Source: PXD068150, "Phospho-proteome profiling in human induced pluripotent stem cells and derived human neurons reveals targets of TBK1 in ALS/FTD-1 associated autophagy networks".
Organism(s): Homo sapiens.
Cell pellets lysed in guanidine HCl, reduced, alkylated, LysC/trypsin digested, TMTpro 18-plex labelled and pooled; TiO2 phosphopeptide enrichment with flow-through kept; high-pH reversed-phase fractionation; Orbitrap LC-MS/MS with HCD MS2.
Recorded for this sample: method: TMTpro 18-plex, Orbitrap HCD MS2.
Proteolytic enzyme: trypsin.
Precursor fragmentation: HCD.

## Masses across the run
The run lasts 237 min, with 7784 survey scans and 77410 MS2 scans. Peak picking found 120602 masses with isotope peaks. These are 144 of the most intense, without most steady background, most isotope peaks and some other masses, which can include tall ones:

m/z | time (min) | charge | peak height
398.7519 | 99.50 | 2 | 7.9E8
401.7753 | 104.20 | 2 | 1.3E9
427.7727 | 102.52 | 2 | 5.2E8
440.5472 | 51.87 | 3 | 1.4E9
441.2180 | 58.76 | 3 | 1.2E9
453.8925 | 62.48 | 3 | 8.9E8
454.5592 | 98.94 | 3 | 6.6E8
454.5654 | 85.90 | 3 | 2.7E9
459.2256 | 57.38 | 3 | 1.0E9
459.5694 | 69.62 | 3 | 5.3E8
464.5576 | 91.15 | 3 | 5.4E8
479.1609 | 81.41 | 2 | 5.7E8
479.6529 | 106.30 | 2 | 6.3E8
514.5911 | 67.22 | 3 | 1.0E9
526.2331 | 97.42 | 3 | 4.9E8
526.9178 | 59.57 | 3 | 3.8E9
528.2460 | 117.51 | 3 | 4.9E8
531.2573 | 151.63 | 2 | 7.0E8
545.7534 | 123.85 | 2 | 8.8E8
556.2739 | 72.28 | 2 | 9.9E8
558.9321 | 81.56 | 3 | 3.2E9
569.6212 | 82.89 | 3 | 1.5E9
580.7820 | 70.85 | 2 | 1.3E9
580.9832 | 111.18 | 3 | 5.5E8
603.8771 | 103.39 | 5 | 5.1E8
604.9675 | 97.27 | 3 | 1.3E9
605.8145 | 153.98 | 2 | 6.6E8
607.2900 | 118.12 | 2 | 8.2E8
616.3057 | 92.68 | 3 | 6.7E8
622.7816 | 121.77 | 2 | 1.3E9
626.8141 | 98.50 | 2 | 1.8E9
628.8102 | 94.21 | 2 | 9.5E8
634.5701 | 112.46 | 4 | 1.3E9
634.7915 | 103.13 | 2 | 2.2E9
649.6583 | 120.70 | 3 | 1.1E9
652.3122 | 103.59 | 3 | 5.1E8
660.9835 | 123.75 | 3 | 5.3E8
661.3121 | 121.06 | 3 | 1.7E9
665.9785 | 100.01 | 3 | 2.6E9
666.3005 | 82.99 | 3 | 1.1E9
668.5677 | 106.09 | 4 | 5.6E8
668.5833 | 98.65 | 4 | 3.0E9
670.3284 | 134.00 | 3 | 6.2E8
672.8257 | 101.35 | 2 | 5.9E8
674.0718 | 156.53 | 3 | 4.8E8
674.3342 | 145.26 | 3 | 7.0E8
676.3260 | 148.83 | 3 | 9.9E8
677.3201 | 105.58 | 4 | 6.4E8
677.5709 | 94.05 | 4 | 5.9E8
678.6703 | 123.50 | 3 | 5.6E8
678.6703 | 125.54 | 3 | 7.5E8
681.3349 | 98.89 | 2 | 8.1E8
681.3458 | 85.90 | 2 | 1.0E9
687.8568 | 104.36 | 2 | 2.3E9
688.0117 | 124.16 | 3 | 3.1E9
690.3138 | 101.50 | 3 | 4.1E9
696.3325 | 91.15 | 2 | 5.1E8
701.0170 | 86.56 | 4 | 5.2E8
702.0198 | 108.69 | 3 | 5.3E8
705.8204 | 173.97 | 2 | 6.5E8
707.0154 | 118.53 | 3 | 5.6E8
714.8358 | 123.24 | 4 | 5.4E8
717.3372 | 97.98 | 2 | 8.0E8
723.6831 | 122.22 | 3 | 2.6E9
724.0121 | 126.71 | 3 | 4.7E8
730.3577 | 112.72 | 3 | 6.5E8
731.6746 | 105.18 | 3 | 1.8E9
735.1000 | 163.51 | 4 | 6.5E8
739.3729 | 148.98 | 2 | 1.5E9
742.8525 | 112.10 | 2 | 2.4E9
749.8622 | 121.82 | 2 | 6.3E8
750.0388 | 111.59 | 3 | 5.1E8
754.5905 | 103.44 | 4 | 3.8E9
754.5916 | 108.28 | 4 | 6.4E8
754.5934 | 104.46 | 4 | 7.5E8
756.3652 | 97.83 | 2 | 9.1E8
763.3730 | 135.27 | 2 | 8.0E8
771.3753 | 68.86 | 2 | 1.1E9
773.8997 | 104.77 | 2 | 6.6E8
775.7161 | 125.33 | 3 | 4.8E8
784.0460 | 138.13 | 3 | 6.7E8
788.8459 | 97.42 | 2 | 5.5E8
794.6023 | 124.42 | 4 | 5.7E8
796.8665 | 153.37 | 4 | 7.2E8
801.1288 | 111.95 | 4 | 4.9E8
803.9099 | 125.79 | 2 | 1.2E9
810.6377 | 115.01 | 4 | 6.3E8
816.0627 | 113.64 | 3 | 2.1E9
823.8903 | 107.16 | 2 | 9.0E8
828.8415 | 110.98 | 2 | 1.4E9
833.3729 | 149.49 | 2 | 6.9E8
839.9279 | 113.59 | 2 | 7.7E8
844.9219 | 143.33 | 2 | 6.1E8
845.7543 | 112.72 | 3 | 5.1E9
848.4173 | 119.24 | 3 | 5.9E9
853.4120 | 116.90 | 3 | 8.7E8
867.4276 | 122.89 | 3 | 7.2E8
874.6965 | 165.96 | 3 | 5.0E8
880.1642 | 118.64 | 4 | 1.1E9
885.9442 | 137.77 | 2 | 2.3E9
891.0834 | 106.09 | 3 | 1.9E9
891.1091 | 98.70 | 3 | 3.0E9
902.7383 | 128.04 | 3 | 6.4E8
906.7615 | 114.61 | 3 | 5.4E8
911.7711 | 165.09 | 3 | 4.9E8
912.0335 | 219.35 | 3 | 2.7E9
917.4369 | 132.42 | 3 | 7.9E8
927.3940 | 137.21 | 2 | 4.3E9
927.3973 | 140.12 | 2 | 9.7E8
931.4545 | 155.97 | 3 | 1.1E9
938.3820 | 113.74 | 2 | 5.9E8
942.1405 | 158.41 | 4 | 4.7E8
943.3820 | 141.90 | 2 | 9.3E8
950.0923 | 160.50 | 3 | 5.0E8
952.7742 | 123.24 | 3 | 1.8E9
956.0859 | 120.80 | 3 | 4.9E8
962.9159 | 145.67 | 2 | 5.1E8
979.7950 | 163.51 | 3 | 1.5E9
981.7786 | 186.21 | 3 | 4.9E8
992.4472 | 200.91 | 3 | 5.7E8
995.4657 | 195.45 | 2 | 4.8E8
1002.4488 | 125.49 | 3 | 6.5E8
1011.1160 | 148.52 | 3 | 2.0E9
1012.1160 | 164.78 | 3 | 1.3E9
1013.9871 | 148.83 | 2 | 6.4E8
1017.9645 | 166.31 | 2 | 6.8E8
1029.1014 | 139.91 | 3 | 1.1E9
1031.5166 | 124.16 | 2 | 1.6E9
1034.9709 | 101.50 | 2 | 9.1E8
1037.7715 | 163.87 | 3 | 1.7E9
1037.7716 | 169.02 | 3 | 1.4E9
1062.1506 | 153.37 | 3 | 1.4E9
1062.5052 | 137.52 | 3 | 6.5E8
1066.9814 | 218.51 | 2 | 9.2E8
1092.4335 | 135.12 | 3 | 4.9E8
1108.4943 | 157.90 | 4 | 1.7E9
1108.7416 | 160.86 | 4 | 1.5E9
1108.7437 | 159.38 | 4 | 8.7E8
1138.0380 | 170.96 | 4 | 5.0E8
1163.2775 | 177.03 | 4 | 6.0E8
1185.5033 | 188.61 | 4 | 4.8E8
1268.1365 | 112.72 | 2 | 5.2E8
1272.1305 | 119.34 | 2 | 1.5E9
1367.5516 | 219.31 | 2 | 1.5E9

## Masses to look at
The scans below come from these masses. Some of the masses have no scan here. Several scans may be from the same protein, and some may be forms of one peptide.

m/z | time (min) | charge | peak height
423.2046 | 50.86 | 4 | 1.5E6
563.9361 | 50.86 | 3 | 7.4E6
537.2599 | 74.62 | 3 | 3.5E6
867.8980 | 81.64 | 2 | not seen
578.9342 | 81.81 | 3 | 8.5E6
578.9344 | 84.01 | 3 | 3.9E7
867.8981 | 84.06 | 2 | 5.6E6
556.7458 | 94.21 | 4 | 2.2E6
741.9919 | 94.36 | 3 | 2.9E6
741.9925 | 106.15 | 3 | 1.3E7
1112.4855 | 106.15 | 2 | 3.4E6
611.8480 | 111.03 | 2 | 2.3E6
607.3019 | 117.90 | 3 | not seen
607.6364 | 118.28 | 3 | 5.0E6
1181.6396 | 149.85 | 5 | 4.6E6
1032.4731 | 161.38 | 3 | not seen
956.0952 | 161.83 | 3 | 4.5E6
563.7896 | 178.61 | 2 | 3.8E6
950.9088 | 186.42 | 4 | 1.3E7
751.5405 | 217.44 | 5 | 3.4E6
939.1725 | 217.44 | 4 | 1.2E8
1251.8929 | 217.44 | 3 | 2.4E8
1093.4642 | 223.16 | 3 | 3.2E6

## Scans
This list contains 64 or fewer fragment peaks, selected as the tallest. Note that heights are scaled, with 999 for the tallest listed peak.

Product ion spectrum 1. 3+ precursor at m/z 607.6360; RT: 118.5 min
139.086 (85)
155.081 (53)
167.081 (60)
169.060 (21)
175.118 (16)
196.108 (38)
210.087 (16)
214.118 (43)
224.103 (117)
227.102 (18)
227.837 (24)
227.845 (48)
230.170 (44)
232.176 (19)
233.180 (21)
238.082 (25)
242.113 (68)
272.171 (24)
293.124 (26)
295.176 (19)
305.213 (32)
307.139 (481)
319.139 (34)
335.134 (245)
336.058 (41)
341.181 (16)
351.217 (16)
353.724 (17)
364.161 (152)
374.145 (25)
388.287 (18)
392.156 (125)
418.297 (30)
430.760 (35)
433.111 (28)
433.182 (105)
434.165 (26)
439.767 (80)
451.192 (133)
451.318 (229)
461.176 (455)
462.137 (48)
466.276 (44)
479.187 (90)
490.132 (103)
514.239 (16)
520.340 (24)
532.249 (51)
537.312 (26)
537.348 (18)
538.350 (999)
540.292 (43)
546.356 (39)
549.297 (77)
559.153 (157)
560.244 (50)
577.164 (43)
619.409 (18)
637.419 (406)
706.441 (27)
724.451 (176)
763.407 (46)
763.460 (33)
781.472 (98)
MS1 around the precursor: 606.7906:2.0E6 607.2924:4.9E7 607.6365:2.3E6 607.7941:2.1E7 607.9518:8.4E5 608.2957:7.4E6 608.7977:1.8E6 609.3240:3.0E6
Assignments: 175.118 y1 +R | 272.171 y2 +P | 466.276 y4 +PP | 537.312 y5 +A | 763.407 y7 +PE | 418.297 b1 +[+304.2071]-L | 546.356 b2 +Q | 305.213 tag ion
Peptide call: [+304.2071]-LQS[+79.9663]SQEPEAPPPR at M+1 (outside chance, 30%); [+304.2071]-LQSS[+79.9663]QEPEAPPPR at M+1 (outside chance, 20%)
The fragments leave the site open.

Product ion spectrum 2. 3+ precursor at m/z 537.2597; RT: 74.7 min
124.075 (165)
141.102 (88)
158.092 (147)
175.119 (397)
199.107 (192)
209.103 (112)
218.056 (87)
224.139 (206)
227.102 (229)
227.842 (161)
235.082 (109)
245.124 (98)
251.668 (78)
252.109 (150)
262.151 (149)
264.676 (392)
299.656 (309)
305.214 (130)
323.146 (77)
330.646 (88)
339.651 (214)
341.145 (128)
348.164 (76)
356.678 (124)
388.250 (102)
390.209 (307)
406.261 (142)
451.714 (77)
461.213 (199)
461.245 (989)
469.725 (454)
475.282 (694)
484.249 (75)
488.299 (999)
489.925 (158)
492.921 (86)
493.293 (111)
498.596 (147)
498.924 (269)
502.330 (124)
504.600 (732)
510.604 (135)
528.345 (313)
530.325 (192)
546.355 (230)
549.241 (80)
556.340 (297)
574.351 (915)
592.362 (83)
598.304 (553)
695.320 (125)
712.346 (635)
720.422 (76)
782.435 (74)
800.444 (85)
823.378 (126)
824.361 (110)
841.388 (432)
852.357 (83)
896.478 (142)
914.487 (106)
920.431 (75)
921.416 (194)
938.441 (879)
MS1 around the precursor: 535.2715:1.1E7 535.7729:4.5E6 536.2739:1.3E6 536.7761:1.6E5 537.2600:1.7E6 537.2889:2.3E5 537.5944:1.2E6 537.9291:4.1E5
Assignments: 175.119 y1 +R | 262.151 y2 +S | 390.209 y3 +Q | 461.245 y4 +A | 598.304 y5 +H | 299.656 y5++ | 712.346 y6 +N | 356.678 y6++ | 841.388 y7 +E | 938.441 y8 +P | 469.725 y8++ | 406.261 b1 +[+304.2071]-T | 158.092 y1-NH3 | 245.124 y2-NH3 | 695.320 y6-NH3 | 348.164 y6-NH3++ | 823.378 y7-H2O | 824.361 y7-NH3 | 920.431 y8-H2O | 921.416 y8-NH3 | 461.213 y8-NH3++ | 475.282 b2-H3PO4 | 574.351 b3-H3PO4 | 800.444 b5-H3PO4 | 914.487 b6-H3PO4 | 504.600 prec-H3PO4+++ | 199.107 internal PE-CO | 209.103 internal HA | 227.102 internal PE | 252.109 internal NH | 323.146 internal NHA | 341.145 internal PEN | 549.241 internal PENHA | 305.214 tag ion
Peptide call: [+304.2071]-TS[+79.9663]VPENHAQSR (probable, 95%)

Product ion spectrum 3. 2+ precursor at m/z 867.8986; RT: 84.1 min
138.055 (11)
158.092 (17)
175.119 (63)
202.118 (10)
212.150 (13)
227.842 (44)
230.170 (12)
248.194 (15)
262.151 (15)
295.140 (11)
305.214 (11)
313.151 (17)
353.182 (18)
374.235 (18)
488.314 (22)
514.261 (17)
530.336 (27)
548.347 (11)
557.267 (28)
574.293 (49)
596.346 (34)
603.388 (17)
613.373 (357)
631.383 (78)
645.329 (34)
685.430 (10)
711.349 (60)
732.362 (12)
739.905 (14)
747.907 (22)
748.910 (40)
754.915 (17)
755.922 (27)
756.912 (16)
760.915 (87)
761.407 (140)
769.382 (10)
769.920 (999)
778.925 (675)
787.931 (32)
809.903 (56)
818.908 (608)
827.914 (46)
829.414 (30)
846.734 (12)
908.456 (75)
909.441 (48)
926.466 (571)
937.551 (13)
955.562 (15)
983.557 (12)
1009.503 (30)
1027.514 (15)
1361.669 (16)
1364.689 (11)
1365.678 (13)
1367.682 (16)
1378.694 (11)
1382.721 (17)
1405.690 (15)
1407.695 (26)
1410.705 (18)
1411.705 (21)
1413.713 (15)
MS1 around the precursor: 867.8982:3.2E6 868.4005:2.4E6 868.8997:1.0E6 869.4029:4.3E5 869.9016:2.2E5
Assignments: 175.119 y1 +R | 262.151 y2 +S | 574.293 y5 +PSQ | 645.329 y6 +A | 732.362 y7 +S | 829.414 y8 +P | 926.466 y9 +P | 158.092 y1-NH3 | 557.267 y5-NH3 | 908.456 y9-H2O | 909.441 y9-NH3 | 1009.503 y10-H3PO4 | 530.336 b2-H3PO4 | 711.349 b3-H3PO4 | 818.908 prec-H3PO4++ | 295.140 internal PSQ-H2O | 313.151 internal PSQ | 353.182 internal PPSA | 305.214 tag ion
Peptide call: [+304.2071]-S[+79.9663]RT[+79.9663]PPSAPSQSR (secure, 99%)

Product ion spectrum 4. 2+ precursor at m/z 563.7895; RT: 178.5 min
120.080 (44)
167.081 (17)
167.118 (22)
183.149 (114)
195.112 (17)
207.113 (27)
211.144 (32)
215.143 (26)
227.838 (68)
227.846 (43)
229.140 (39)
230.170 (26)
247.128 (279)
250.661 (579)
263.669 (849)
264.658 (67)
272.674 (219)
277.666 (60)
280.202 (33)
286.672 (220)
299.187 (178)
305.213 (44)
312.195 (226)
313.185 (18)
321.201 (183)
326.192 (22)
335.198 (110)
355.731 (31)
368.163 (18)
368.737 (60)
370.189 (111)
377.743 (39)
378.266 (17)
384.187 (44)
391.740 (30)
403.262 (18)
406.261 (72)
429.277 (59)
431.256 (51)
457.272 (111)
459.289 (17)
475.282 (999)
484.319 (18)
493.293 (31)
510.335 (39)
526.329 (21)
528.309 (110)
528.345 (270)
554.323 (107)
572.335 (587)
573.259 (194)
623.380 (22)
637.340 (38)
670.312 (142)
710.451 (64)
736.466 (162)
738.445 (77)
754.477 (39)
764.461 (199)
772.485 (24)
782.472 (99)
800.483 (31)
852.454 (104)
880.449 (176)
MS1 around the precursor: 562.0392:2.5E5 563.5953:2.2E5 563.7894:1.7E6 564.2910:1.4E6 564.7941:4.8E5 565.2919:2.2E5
Assignments: 247.128 y2 +LD | 554.323 y5 +PPL | 406.261 b1 +[+304.2071]-T | 573.259 b2 +S[+79.9663] | 670.312 b3 +P | 880.449 b5 +PL | 475.282 b2-H3PO4 | 572.335 b3-H3PO4 | 782.472 b5-H3PO4 | 378.266 a1 | 852.454 a5 | 305.213 tag ion
Peptide call: [+304.2071]-TS[+79.9663]PPLLD (probable, 95%)

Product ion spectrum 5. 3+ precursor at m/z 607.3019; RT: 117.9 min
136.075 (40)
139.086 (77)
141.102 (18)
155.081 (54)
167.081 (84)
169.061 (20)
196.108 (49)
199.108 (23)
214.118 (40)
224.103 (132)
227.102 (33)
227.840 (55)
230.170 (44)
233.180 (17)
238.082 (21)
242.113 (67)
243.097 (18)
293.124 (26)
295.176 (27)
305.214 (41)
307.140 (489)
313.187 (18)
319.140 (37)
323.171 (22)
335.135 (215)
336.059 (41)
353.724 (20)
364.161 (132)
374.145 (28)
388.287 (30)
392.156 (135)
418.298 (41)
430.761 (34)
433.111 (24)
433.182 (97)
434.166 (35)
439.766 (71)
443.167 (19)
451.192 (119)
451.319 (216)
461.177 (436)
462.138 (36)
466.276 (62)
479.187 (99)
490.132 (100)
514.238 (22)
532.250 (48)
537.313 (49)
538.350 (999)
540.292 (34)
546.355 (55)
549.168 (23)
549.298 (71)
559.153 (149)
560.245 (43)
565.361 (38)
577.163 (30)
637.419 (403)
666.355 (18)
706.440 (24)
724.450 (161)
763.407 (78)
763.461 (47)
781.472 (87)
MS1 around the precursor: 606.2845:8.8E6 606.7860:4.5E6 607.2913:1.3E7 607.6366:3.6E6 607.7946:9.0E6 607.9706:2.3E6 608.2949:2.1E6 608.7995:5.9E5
Assignments: 466.276 y4 | 537.313 y5 +A | 666.355 y6 +E | 763.407 y7 +P | 418.298 b1 +[+304.2071]-L | 546.355 b2 +Q | 305.214 tag ion
Peptide call: [+304.2071]-LQS[+79.9663]SQEPEAPPPR (uncertain, 55%); [+304.2071]-LQSS[+79.9663]QEPEAPPPR (outside chance, 35%)
The fragments leave the site open.

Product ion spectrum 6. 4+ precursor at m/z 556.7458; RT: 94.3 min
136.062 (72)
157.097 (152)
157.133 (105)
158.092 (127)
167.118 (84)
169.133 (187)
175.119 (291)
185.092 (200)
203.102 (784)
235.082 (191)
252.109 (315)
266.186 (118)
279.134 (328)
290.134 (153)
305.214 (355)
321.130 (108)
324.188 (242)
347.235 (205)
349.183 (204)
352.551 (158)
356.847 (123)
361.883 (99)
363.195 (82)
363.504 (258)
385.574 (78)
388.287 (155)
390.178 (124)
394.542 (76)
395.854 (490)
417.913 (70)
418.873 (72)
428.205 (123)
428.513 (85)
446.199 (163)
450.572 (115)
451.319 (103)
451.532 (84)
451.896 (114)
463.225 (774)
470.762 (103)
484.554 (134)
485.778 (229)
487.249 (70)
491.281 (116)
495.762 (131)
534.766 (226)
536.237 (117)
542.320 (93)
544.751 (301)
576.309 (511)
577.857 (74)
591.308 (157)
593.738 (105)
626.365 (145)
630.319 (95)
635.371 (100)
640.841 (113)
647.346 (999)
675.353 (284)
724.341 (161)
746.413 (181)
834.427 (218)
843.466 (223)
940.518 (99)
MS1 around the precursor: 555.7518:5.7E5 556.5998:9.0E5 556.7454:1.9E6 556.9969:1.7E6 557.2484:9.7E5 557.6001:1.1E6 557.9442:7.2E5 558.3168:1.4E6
Assignments: 175.119 y1 +R | 349.183 y3 +SS | 463.225 y4 +N | 576.309 y5 +L | 647.346 y6 +A | 746.413 y7 +V | 843.466 y8 +P | 940.518 y9 +P | 470.762 y9++ | 158.092 y1-NH3 | 446.199 y4-NH3 | 630.319 y6-NH3 | 593.738 b7-H3PO4++ | 305.214 tag ion
Peptide call: [+304.2071]-NHS[+79.9663]GS[+79.9663]RT[+79.9663]PPVALNSSR (uncertain, 60%)

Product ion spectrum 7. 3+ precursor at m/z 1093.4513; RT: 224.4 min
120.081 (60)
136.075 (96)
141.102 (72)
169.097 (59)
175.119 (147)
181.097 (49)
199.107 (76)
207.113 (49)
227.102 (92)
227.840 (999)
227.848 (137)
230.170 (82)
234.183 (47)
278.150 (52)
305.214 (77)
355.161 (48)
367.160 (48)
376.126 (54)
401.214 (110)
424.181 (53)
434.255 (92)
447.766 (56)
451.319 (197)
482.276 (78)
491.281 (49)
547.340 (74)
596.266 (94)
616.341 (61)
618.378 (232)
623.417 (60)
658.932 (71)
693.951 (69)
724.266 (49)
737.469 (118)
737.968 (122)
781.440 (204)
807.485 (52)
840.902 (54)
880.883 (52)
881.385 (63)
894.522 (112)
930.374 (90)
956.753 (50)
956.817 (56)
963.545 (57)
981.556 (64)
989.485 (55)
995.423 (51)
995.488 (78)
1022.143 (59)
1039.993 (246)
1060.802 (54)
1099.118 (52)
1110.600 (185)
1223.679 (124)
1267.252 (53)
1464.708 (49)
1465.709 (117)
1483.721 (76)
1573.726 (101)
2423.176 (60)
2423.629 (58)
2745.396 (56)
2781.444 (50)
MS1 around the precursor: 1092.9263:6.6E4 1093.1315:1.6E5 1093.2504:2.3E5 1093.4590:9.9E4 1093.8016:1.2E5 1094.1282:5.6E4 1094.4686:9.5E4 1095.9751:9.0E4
Assignments: none
Peptide call: no peptide assigned

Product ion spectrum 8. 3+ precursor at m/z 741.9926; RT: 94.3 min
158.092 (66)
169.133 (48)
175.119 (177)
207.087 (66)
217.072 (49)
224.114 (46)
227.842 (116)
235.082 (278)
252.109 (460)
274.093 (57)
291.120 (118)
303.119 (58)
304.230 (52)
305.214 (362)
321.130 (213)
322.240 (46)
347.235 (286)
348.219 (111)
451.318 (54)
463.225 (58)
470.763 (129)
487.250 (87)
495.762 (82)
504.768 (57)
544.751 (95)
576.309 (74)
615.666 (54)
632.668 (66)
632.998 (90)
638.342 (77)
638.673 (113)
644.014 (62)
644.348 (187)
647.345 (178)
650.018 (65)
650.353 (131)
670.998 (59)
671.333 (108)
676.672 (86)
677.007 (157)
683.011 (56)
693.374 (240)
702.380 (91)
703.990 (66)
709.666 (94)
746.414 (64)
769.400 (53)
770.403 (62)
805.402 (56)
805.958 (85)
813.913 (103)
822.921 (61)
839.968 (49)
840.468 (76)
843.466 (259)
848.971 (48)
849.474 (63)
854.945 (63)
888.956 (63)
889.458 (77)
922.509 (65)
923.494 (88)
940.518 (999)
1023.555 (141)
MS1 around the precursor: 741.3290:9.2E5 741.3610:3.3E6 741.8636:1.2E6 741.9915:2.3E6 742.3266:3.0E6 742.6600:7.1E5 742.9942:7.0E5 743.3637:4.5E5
Assignments: 175.119 y1 +R | 463.225 y4 +NSS | 576.309 y5 +L | 647.345 y6 +A | 746.414 y7 +V | 843.466 y8 +P | 940.518 y9 +P | 470.763 y9++ | 158.092 y1-NH3 | 922.509 y9-H2O | 923.494 y9-NH3 | 1023.555 y10-H3PO4 | 305.214 tag ion
Peptide call: [+304.2071]-NHS[+79.9663]GS[+79.9663]RT[+79.9663]PPVALNSSR (uncertain, 55%)

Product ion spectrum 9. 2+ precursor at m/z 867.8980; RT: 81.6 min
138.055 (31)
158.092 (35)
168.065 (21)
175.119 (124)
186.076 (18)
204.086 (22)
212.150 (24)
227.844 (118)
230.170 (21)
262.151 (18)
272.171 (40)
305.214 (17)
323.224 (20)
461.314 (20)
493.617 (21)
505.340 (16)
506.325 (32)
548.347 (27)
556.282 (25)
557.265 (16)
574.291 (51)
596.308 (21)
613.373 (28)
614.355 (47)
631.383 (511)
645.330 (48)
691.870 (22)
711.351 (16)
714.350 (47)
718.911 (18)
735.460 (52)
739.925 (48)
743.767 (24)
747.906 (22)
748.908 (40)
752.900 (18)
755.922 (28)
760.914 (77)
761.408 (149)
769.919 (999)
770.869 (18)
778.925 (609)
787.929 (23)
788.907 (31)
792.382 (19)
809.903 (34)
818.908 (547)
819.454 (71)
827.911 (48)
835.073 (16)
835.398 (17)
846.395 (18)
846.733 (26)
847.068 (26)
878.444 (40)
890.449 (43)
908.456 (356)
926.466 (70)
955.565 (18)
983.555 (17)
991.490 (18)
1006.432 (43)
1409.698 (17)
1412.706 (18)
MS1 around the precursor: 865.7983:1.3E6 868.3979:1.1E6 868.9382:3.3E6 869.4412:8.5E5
The same precursor as scan 3, but 2 min earlier. A modification may sit on another residue here, which would move the fragments between the two sites. The peaks in common include that scan's y1, y2, y5 and y6.
Assignments: 175.119 y1 +R | 262.151 y2 +S | 574.291 y5 +PSQ | 645.330 y6 +A | 1006.432 y9 +PPS[+79.9663] | 548.347 b2 +[+304.2071]-SR | 158.092 y1-NH3 | 556.282 y5-H2O | 557.265 y5-NH3 | 714.350 y7-H3PO4 | 908.456 y9-H3PO4 | 631.383 b3-H3PO4 | 711.351 b3-H2O | 818.908 prec-H3PO4++ | 305.214 tag ion
Peptide call: [+304.2071]-SRT[+79.9663]PPS[+79.9663]APSQSR (probable, 85%); [+304.2071]-RST[+79.9663]PPS[+79.9663]APSQSR (outside chance, 5%)
The order of two neighbouring residues is in doubt.

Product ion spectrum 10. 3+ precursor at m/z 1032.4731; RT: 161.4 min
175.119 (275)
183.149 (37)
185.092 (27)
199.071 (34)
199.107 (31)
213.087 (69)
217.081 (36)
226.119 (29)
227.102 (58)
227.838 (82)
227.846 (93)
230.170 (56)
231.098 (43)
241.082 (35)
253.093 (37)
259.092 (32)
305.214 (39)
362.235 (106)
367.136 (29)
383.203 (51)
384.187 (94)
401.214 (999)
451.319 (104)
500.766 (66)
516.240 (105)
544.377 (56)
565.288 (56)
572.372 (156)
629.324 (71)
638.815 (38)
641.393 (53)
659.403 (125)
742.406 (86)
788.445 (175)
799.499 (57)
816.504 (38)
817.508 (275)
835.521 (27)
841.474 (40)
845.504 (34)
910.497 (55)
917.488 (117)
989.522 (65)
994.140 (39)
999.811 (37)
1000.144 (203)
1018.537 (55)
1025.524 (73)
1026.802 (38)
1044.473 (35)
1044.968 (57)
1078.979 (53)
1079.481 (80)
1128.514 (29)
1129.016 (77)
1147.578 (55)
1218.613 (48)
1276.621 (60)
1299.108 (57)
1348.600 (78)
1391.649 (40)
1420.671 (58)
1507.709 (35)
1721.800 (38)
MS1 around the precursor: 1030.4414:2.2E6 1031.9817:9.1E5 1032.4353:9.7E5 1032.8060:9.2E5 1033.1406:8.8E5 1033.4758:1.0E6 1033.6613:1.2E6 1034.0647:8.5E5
Assignments: 175.119 y1 +R | 401.214 y3 +PE | 516.240 y4 +D | 629.324 y5 +L | 742.406 y6 +I | 841.474 y7 +V | 362.235 b1 +[+304.2071]-G | 572.372 b3 +PL | 659.403 b4 +S | 788.445 b5 +E | 917.488 b6 +E | 1018.537 b7 +T | 1147.578 b8 +E | 1218.613 b9 +A | 1420.671 b11 +SD | 1507.709 b12 +S | 1721.800 b14 +VD | 1044.473 b18++ | 383.203 y3-H2O | 384.187 y3-NH3 | 910.497 y8-H3PO4 | 1025.524 y9-H3PO4 | 1276.621 y12-H3PO4 | 638.815 y12-H3PO4++ | 1391.649 y13-H3PO4 | 641.393 b4-H2O | 1078.979 b19-H3PO4++ | 1128.514 b20-H3PO4++ | 1299.108 b23-H3PO4++ | 544.377 a3 | 999.811 prec-H3PO4+++ | 1026.802 prec-NH3+++ | 185.092 internal DP-CO | 199.071 internal SE-H2O | 199.107 internal PE-CO | 213.087 internal DP | 217.081 internal SE | 227.102 internal PE | 231.098 internal ET | 241.082 internal EE-H2O | 253.093 internal HD | 259.092 internal EE | 367.136 internal DGGH | 305.214 tag ion | 1044.968 b18++ M+1 | 1079.481 b19-H3PO4++ M+1 | 1129.016 b20-H3PO4++ M+1
Peptide call: [+304.2071]-GPLSEETEASDSVDGGHDS[+79.9663]VILDPER (secure, 99%)

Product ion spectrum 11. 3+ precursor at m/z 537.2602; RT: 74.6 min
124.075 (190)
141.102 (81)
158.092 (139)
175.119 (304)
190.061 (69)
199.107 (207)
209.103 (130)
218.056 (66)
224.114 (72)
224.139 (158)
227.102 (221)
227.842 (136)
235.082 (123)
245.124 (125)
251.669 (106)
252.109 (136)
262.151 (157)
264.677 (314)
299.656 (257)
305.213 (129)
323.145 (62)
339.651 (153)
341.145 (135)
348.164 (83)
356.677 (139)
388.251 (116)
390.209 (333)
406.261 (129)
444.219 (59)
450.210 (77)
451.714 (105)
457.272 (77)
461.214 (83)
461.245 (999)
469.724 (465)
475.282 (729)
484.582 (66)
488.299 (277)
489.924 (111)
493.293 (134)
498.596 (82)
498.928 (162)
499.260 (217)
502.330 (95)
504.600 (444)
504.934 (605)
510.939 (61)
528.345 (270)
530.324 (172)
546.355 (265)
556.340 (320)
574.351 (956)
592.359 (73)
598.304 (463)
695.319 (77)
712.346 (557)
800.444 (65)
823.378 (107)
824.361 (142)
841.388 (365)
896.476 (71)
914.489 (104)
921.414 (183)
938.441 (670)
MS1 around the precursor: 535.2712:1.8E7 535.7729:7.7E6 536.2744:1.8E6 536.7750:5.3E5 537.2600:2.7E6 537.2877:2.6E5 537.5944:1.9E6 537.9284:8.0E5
Same precursor as scan 2 and at about the same time. The peaks in common include that scan's y4, y5, y5++, y6, y6++, y7, y8 and y8++.
Assignments: 175.119 y1 +R | 262.151 y2 +S | 390.209 y3 +Q | 461.245 y4 +A | 598.304 y5 +H | 299.656 y5++ | 712.346 y6 +N | 356.677 y6++ | 841.388 y7 +E | 938.441 y8 +P | 469.724 y8++ | 406.261 b1 +[+304.2071]-T | 158.092 y1-NH3 | 245.124 y2-NH3 | 444.219 y4-NH3 | 695.319 y6-NH3 | 348.164 y6-NH3++ | 823.378 y7-H2O | 824.361 y7-NH3 | 921.414 y8-NH3 | 461.214 y8-NH3++ | 475.282 b2-H3PO4 | 574.351 b3-H3PO4 | 800.444 b5-H3PO4 | 914.489 b6-H3PO4 | 504.600 prec-H3PO4+++ | 199.107 internal PE-CO | 209.103 internal HA | 224.114 internal NH-CO | 227.102 internal PE | 252.109 internal NH | 323.145 internal NHA | 341.145 internal PEN | 305.213 tag ion | 504.934 prec-H3PO4+++ M+1
Peptide call: [+304.2071]-TS[+79.9663]VPENHAQSR (probable, 95%)

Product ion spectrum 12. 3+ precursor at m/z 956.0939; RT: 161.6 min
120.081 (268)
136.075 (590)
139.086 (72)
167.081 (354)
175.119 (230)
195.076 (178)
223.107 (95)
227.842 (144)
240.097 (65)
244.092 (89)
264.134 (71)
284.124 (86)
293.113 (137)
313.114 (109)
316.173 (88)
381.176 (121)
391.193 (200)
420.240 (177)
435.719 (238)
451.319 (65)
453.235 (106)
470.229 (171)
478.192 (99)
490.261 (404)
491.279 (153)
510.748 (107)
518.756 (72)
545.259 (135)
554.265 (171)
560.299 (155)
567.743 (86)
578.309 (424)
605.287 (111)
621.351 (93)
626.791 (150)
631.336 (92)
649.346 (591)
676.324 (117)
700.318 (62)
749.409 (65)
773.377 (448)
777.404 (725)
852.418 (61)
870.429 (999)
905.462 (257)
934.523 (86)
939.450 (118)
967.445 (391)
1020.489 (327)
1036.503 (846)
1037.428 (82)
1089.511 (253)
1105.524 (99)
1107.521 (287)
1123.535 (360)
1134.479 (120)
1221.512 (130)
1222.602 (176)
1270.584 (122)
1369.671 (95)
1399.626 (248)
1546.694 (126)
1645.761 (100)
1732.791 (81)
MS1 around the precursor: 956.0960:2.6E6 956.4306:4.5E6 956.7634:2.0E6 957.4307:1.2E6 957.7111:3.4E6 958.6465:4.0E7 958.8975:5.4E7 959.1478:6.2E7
Assignments: 175.119 y1 +R | 391.193 y3 +SE | 490.261 y4 +V | 605.287 y5 +D | 676.324 y6 +A | 773.377 y7 +P | 870.429 y8 +P | 435.719 y8++ | 1037.428 y9 +S[+79.9663] | 1134.479 y10 +P | 567.743 y10++ | 1221.512 y11 +S | 420.240 b1 +[+304.2071]-D | 491.279 b2 +A | 578.309 b3 +S | 649.346 b4 +A | 777.404 b5 +Q | 905.462 b6 +Q | 1020.489 b7 +D | 1107.521 b8 +S | 1270.584 b9 +Y | 1399.626 b10 +E | 1546.694 b11 +F | 1645.761 b12 +V | 1732.791 b13 +S | 852.418 y8-H2O | 939.450 y9-H3PO4 | 470.229 y9-H3PO4++ | 1036.503 y10-H3PO4 | 518.756 y10-H3PO4++ | 1123.535 y11-H3PO4 | 1222.602 y12-H3PO4 | 1369.671 y13-H3PO4 | 560.299 b3-H2O | 631.336 b4-H2O | 1089.511 b8-H2O | 621.351 a4 | 749.409 a5 | 244.092 internal QD | 284.124 internal PAD | 293.113 internal YE | 381.176 internal PPAD | 120.081 immonium F | 136.075 immonium Y
Peptide call: [+304.2071]-DASAQQDSYEFVSPS[+79.9663]PPADVSER (secure, 99%)

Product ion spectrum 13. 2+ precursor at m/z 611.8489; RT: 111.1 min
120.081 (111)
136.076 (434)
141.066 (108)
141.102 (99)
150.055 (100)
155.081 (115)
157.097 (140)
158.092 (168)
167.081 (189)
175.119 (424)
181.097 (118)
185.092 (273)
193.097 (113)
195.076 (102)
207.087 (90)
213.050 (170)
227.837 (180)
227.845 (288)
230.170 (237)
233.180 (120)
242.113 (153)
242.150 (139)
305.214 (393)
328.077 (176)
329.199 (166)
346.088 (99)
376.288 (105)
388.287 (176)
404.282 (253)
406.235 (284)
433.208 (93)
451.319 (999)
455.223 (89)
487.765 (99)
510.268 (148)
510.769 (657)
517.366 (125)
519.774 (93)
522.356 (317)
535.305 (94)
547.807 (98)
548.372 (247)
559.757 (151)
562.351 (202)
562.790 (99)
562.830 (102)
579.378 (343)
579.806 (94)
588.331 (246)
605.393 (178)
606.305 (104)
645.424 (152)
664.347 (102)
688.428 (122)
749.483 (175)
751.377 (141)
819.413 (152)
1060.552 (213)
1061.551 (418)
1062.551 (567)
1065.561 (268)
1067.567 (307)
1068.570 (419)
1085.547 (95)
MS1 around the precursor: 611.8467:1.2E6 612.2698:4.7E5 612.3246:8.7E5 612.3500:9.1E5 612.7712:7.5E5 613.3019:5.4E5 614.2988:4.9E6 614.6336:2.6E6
Assignments: 175.119 y1 +R | 819.413 y7 | 404.282 b1 +[+304.2071]-V | 517.366 b2 +L | 645.424 b3 +Q | 158.092 y1-NH3 | 376.288 a1 | 305.214 tag ion
Peptide call: [+304.2071]-VLQVSC[+57.0215]GR (probable, 90%)

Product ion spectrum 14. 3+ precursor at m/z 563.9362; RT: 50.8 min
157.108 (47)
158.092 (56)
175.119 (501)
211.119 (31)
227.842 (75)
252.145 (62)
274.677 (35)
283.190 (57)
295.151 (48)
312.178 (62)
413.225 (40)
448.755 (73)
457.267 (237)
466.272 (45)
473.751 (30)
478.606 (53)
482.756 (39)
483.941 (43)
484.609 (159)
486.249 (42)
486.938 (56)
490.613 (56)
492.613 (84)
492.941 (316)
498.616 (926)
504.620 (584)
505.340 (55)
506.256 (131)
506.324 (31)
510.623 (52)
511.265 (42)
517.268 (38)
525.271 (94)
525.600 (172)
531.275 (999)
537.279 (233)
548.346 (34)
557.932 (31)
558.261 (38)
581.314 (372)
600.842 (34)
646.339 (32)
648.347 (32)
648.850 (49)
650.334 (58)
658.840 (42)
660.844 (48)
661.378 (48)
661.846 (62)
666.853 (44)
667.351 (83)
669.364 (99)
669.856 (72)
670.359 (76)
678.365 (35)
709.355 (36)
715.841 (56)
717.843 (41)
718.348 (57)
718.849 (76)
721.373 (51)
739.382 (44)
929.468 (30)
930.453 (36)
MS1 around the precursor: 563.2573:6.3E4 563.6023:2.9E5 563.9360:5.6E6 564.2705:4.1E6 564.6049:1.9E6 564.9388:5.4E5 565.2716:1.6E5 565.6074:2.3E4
Assignments: 175.119 y1 +R | 312.178 y2 +H | 413.225 y3 +T | 581.314 y5 +PA | 548.346 b2 +[+304.2071]-SR | 274.677 b2++ | 157.108 y1-H2O | 158.092 y1-NH3 | 295.151 y2-NH3 | 650.334 y6-H3PO4 | 721.373 y7-H3PO4 | 506.256 b6-H3PO4++ | 709.355 b10-H3PO4++ | 531.275 prec-H3PO4+++ | 557.932 prec-H2O+++ | 558.261 prec-NH3+++
Peptide call: [+304.2071]-SRS[+79.9663]RAS[+79.9663]PATHR (favoured, 80%); [+304.2071]-S[+79.9663]RSRAS[+79.9663]PATHR (outside chance, 10%); [+304.2071]-S[+79.9663]RS[+79.9663]RASPATHR (outside chance, 5%)
The fragments leave the site open.

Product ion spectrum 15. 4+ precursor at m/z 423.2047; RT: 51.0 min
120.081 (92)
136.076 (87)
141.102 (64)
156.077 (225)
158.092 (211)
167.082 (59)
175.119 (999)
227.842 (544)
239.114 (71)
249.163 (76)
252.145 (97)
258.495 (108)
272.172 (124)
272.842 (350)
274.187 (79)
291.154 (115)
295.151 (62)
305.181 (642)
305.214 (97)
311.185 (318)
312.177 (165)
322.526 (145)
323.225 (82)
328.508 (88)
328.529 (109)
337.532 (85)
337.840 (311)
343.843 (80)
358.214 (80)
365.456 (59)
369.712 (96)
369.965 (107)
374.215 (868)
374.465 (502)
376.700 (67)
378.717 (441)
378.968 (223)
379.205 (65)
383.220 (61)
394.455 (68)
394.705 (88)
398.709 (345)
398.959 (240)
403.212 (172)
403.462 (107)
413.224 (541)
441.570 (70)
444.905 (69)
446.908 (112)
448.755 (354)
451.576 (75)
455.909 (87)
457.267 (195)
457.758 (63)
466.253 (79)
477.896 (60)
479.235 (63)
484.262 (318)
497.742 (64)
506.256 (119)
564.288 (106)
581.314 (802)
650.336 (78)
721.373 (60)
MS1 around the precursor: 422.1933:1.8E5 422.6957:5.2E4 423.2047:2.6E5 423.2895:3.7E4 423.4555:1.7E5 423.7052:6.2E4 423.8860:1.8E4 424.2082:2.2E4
Assignments: 175.119 y1 +R | 312.177 y2 +H | 413.224 y3 +T | 484.262 y4 +A | 581.314 y5 +P | 291.154 b4+++ | 158.092 y1-NH3 | 295.151 y2-NH3 | 466.253 y4-H2O | 564.288 y5-NH3 | 650.336 y6-H3PO4 | 721.373 y7-H3PO4 | 506.256 b6-H3PO4++ | 398.709 prec-H3PO4++++ | 305.214 tag ion | 398.959 prec-H3PO4++++ M+1
Peptide call: [+304.2071]-S[+79.9663]RSRAS[+79.9663]PATHR (favoured, 70%); [+304.2071]-SRS[+79.9663]RAS[+79.9663]PATHR (outside chance, 25%)
The fragments leave the site open.

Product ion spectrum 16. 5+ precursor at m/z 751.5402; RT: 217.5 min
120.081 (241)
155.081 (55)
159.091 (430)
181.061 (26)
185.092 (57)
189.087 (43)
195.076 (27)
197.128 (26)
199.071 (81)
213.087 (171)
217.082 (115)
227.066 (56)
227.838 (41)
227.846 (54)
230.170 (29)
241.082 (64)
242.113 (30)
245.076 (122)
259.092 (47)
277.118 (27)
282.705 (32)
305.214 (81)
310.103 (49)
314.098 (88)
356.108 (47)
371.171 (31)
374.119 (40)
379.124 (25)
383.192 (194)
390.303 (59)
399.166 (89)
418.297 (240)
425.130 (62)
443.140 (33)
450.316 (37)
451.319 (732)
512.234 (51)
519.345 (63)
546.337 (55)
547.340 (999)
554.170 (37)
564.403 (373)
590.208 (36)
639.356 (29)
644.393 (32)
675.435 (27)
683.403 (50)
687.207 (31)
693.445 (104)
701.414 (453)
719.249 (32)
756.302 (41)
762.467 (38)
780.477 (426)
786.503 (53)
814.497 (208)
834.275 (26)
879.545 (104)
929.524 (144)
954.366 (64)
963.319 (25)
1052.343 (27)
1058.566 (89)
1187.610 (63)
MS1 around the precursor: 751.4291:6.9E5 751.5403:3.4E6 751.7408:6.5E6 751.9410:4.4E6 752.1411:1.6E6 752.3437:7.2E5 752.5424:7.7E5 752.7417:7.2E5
Assignments: 451.319 y1 +K[+304.2071] | 564.403 y2 +L | 282.705 y2++ | 693.445 y3 +E | 780.477 y4 +S | 879.545 y5 +V | 639.356 y8++ +PDW | 418.297 b1 +[+304.2071]-L | 547.340 b2 +E | 644.393 b3 +P | 701.414 b4 +G | 814.497 b5 +L | 929.524 b6 +D | 1058.566 b7 +E | 1187.610 b8 +E | 675.435 y3-H2O | 762.467 y4-H2O | 683.403 b4-H2O | 390.303 a1 | 519.345 a2 | 786.503 a5 | 155.081 internal PG | 185.092 internal PD-CO | 189.087 internal SE-CO | 199.071 internal SE-H2O | 213.087 internal PD | 217.082 internal SE | 227.066 internal DE-H2O | 241.082 internal EE-H2O | 245.076 internal DE | 259.092 internal EE | 277.118 internal FE | 356.108 internal DEE-H2O | 374.119 internal DEE | 383.192 internal PGLD | 399.166 internal PDW | 512.234 internal PGLDE | 120.081 immonium F | 159.091 immonium W | 305.214 tag ion
Peptide call: [+304.2071]-LEPGLDEEDT[+79.9663]DFEEEDDNPDWVSELK[+304.2071] (secure, 99%)

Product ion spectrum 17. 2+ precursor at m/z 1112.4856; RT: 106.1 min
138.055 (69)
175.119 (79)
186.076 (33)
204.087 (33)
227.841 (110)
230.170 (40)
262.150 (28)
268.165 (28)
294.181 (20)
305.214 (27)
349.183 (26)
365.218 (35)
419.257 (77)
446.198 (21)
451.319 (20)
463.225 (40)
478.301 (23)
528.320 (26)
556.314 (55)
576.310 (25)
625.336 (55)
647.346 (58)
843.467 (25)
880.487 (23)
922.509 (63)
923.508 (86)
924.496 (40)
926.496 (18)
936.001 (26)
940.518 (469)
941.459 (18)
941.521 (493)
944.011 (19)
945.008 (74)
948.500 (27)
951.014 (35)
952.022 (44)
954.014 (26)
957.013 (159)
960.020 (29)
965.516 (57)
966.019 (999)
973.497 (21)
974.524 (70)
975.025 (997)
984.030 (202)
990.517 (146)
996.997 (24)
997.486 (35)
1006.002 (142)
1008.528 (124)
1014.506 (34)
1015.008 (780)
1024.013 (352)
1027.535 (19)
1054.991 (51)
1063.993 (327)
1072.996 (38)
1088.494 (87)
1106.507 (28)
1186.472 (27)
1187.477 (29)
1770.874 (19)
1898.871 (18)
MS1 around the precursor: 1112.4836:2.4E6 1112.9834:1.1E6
Assignments: 175.119 y1 +R | 262.150 y2 +S | 349.183 y3 +S | 463.225 y4 +N | 576.310 y5 +L | 647.346 y6 +A | 843.467 y8 +PV | 940.518 y9 +P | 419.257 b1 +[+304.2071]-N | 556.314 b2 +H | 446.198 y4-NH3 | 922.509 y9-H2O | 625.336 b3-H3PO4 | 1186.472 b7-H3PO4 | 528.320 a2 | 305.214 tag ion | 941.521 y9 M+1 | 1187.477 b7-H3PO4 M+1
Peptide call: [+304.2071]-NHS[+79.9663]GS[+79.9663]RT[+79.9663]PPVALNSSR (secure, 98%)

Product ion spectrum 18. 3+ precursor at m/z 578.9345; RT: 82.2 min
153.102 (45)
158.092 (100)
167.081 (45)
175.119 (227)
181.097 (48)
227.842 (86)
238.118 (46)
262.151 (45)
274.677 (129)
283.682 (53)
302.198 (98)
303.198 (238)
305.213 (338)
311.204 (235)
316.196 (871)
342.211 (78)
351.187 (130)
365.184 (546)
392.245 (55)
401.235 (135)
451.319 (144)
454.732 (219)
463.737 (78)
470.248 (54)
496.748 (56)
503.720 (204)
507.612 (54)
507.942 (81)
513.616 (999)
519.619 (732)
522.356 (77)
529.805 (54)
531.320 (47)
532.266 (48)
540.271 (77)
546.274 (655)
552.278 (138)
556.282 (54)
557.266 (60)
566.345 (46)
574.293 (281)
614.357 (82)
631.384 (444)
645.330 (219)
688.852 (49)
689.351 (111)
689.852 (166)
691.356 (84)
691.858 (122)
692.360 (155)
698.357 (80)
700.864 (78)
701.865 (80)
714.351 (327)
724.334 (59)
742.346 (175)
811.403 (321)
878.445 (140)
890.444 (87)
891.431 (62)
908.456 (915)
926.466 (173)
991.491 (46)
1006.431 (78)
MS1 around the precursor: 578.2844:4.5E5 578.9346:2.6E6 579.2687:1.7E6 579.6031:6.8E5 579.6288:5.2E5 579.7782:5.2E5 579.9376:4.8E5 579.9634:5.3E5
Same neutral mass as scan 9, at another charge. The peaks in common include that scan's y1, y2, y5, y6 and y9.
Assignments: 175.119 y1 +R | 262.151 y2 +S | 574.293 y5 +PSQ | 645.330 y6 +A | 1006.431 y9 +PPS[+79.9663] | 503.720 y9++ | 392.245 b1 +[+304.2071]-S | 274.677 b2++ +R | 365.184 b3++ +T[+79.9663] | 158.092 y1-NH3 | 556.282 y5-H2O | 557.266 y5-NH3 | 714.351 y7-H3PO4 | 811.403 y8-H3PO4 | 908.456 y9-H3PO4 | 454.732 y9-H3PO4++ | 531.320 b2-NH3 | 631.384 b3-H3PO4 | 316.196 b3-H3PO4++ | 496.748 b6-H3PO4++ | 532.266 b7-H3PO4++ | 546.274 prec-H3PO4+++ | 305.213 tag ion
Peptide call: [+304.2071]-SRT[+79.9663]PPS[+79.9663]APSQSR (secure, 99%)

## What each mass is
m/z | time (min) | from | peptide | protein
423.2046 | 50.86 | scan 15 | [+304.2071]-S[+79.9663]RSRAS[+79.9663]PATHR (site uncertain) | SRRM2
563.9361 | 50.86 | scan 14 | [+304.2071]-SRS[+79.9663]RAS[+79.9663]PATHR (site uncertain) | SRRM2
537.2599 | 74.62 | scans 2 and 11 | [+304.2071]-TS[+79.9663]VPENHAQSR | SRRM2
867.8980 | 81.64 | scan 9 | [+304.2071]-SRT[+79.9663]PPS[+79.9663]APSQSR | SRRM2
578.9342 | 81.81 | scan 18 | [+304.2071]-SRT[+79.9663]PPS[+79.9663]APSQSR | SRRM2
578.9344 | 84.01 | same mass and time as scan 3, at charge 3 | [+304.2071]-S[+79.9663]RT[+79.9663]PPSAPSQSR | SRRM2
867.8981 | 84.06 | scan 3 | [+304.2071]-S[+79.9663]RT[+79.9663]PPSAPSQSR | SRRM2
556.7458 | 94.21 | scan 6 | [+304.2071]-NHS[+79.9663]GS[+79.9663]RT[+79.9663]PPVALNSSR (uncertain) | SRRM2, if the peptide is right
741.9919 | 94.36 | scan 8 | [+304.2071]-NHS[+79.9663]GS[+79.9663]RT[+79.9663]PPVALNSSR (uncertain) | SRRM2, if the peptide is right
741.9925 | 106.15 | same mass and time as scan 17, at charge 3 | [+304.2071]-NHS[+79.9663]GS[+79.9663]RT[+79.9663]PPVALNSSR | SRRM2
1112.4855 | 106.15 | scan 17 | [+304.2071]-NHS[+79.9663]GS[+79.9663]RT[+79.9663]PPVALNSSR | SRRM2
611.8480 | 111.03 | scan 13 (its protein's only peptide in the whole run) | [+304.2071]-VLQVSC[+57.0215]GR | RCC1L (rests on one peptide)
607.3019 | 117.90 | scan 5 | [+304.2071]-LQS[+79.9663]SQEPEAPPPR (site uncertain) | MAGED2
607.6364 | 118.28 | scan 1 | [+304.2071]-LQS[+79.9663]SQEPEAPPPR at M+1 (only a guess) | MAGED2, if the peptide is right
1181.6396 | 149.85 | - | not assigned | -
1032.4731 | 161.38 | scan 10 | [+304.2071]-GPLSEETEASDSVDGGHDS[+79.9663]VILDPER | NEK3
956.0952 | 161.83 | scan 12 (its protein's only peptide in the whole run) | [+304.2071]-DASAQQDSYEFVSPS[+79.9663]PPADVSER | BARD1 (rests on one peptide)
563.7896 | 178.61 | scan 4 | [+304.2071]-TS[+79.9663]PPLLD | SRRM2 (or a close relative)
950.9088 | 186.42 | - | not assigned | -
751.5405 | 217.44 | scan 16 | [+304.2071]-LEPGLDEEDT[+79.9663]DFEEEDDNPDWVSELK[+304.2071] | NEK3
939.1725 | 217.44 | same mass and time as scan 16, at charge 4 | [+304.2071]-LEPGLDEEDT[+79.9663]DFEEEDDNPDWVSELK[+304.2071] | NEK3
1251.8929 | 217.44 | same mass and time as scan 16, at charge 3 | [+304.2071]-LEPGLDEEDT[+79.9663]DFEEEDDNPDWVSELK[+304.2071] | NEK3
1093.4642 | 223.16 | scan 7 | not assigned | -

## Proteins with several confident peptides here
- Scans 2, 3, 4, 9, 11, 14, 15, 17 and 18: 5 peptides of Serine/arginine repetitive matrix protein 2 (SRRM2, Q9UQ35). These scans cover residues 1864-1874, 2098-2113, 2170-2180, 2397-2403 and 2407-2418 of its 2752 residues. 1 of the peptides could also come from a close relative. Scans 6 and 8 may belong here too.
- Scans 10 and 16: 2 peptides of Serine/threonine-protein kinase Nek3 (NEK3, P51956). These scans cover residues 444-495 of its 506 residues.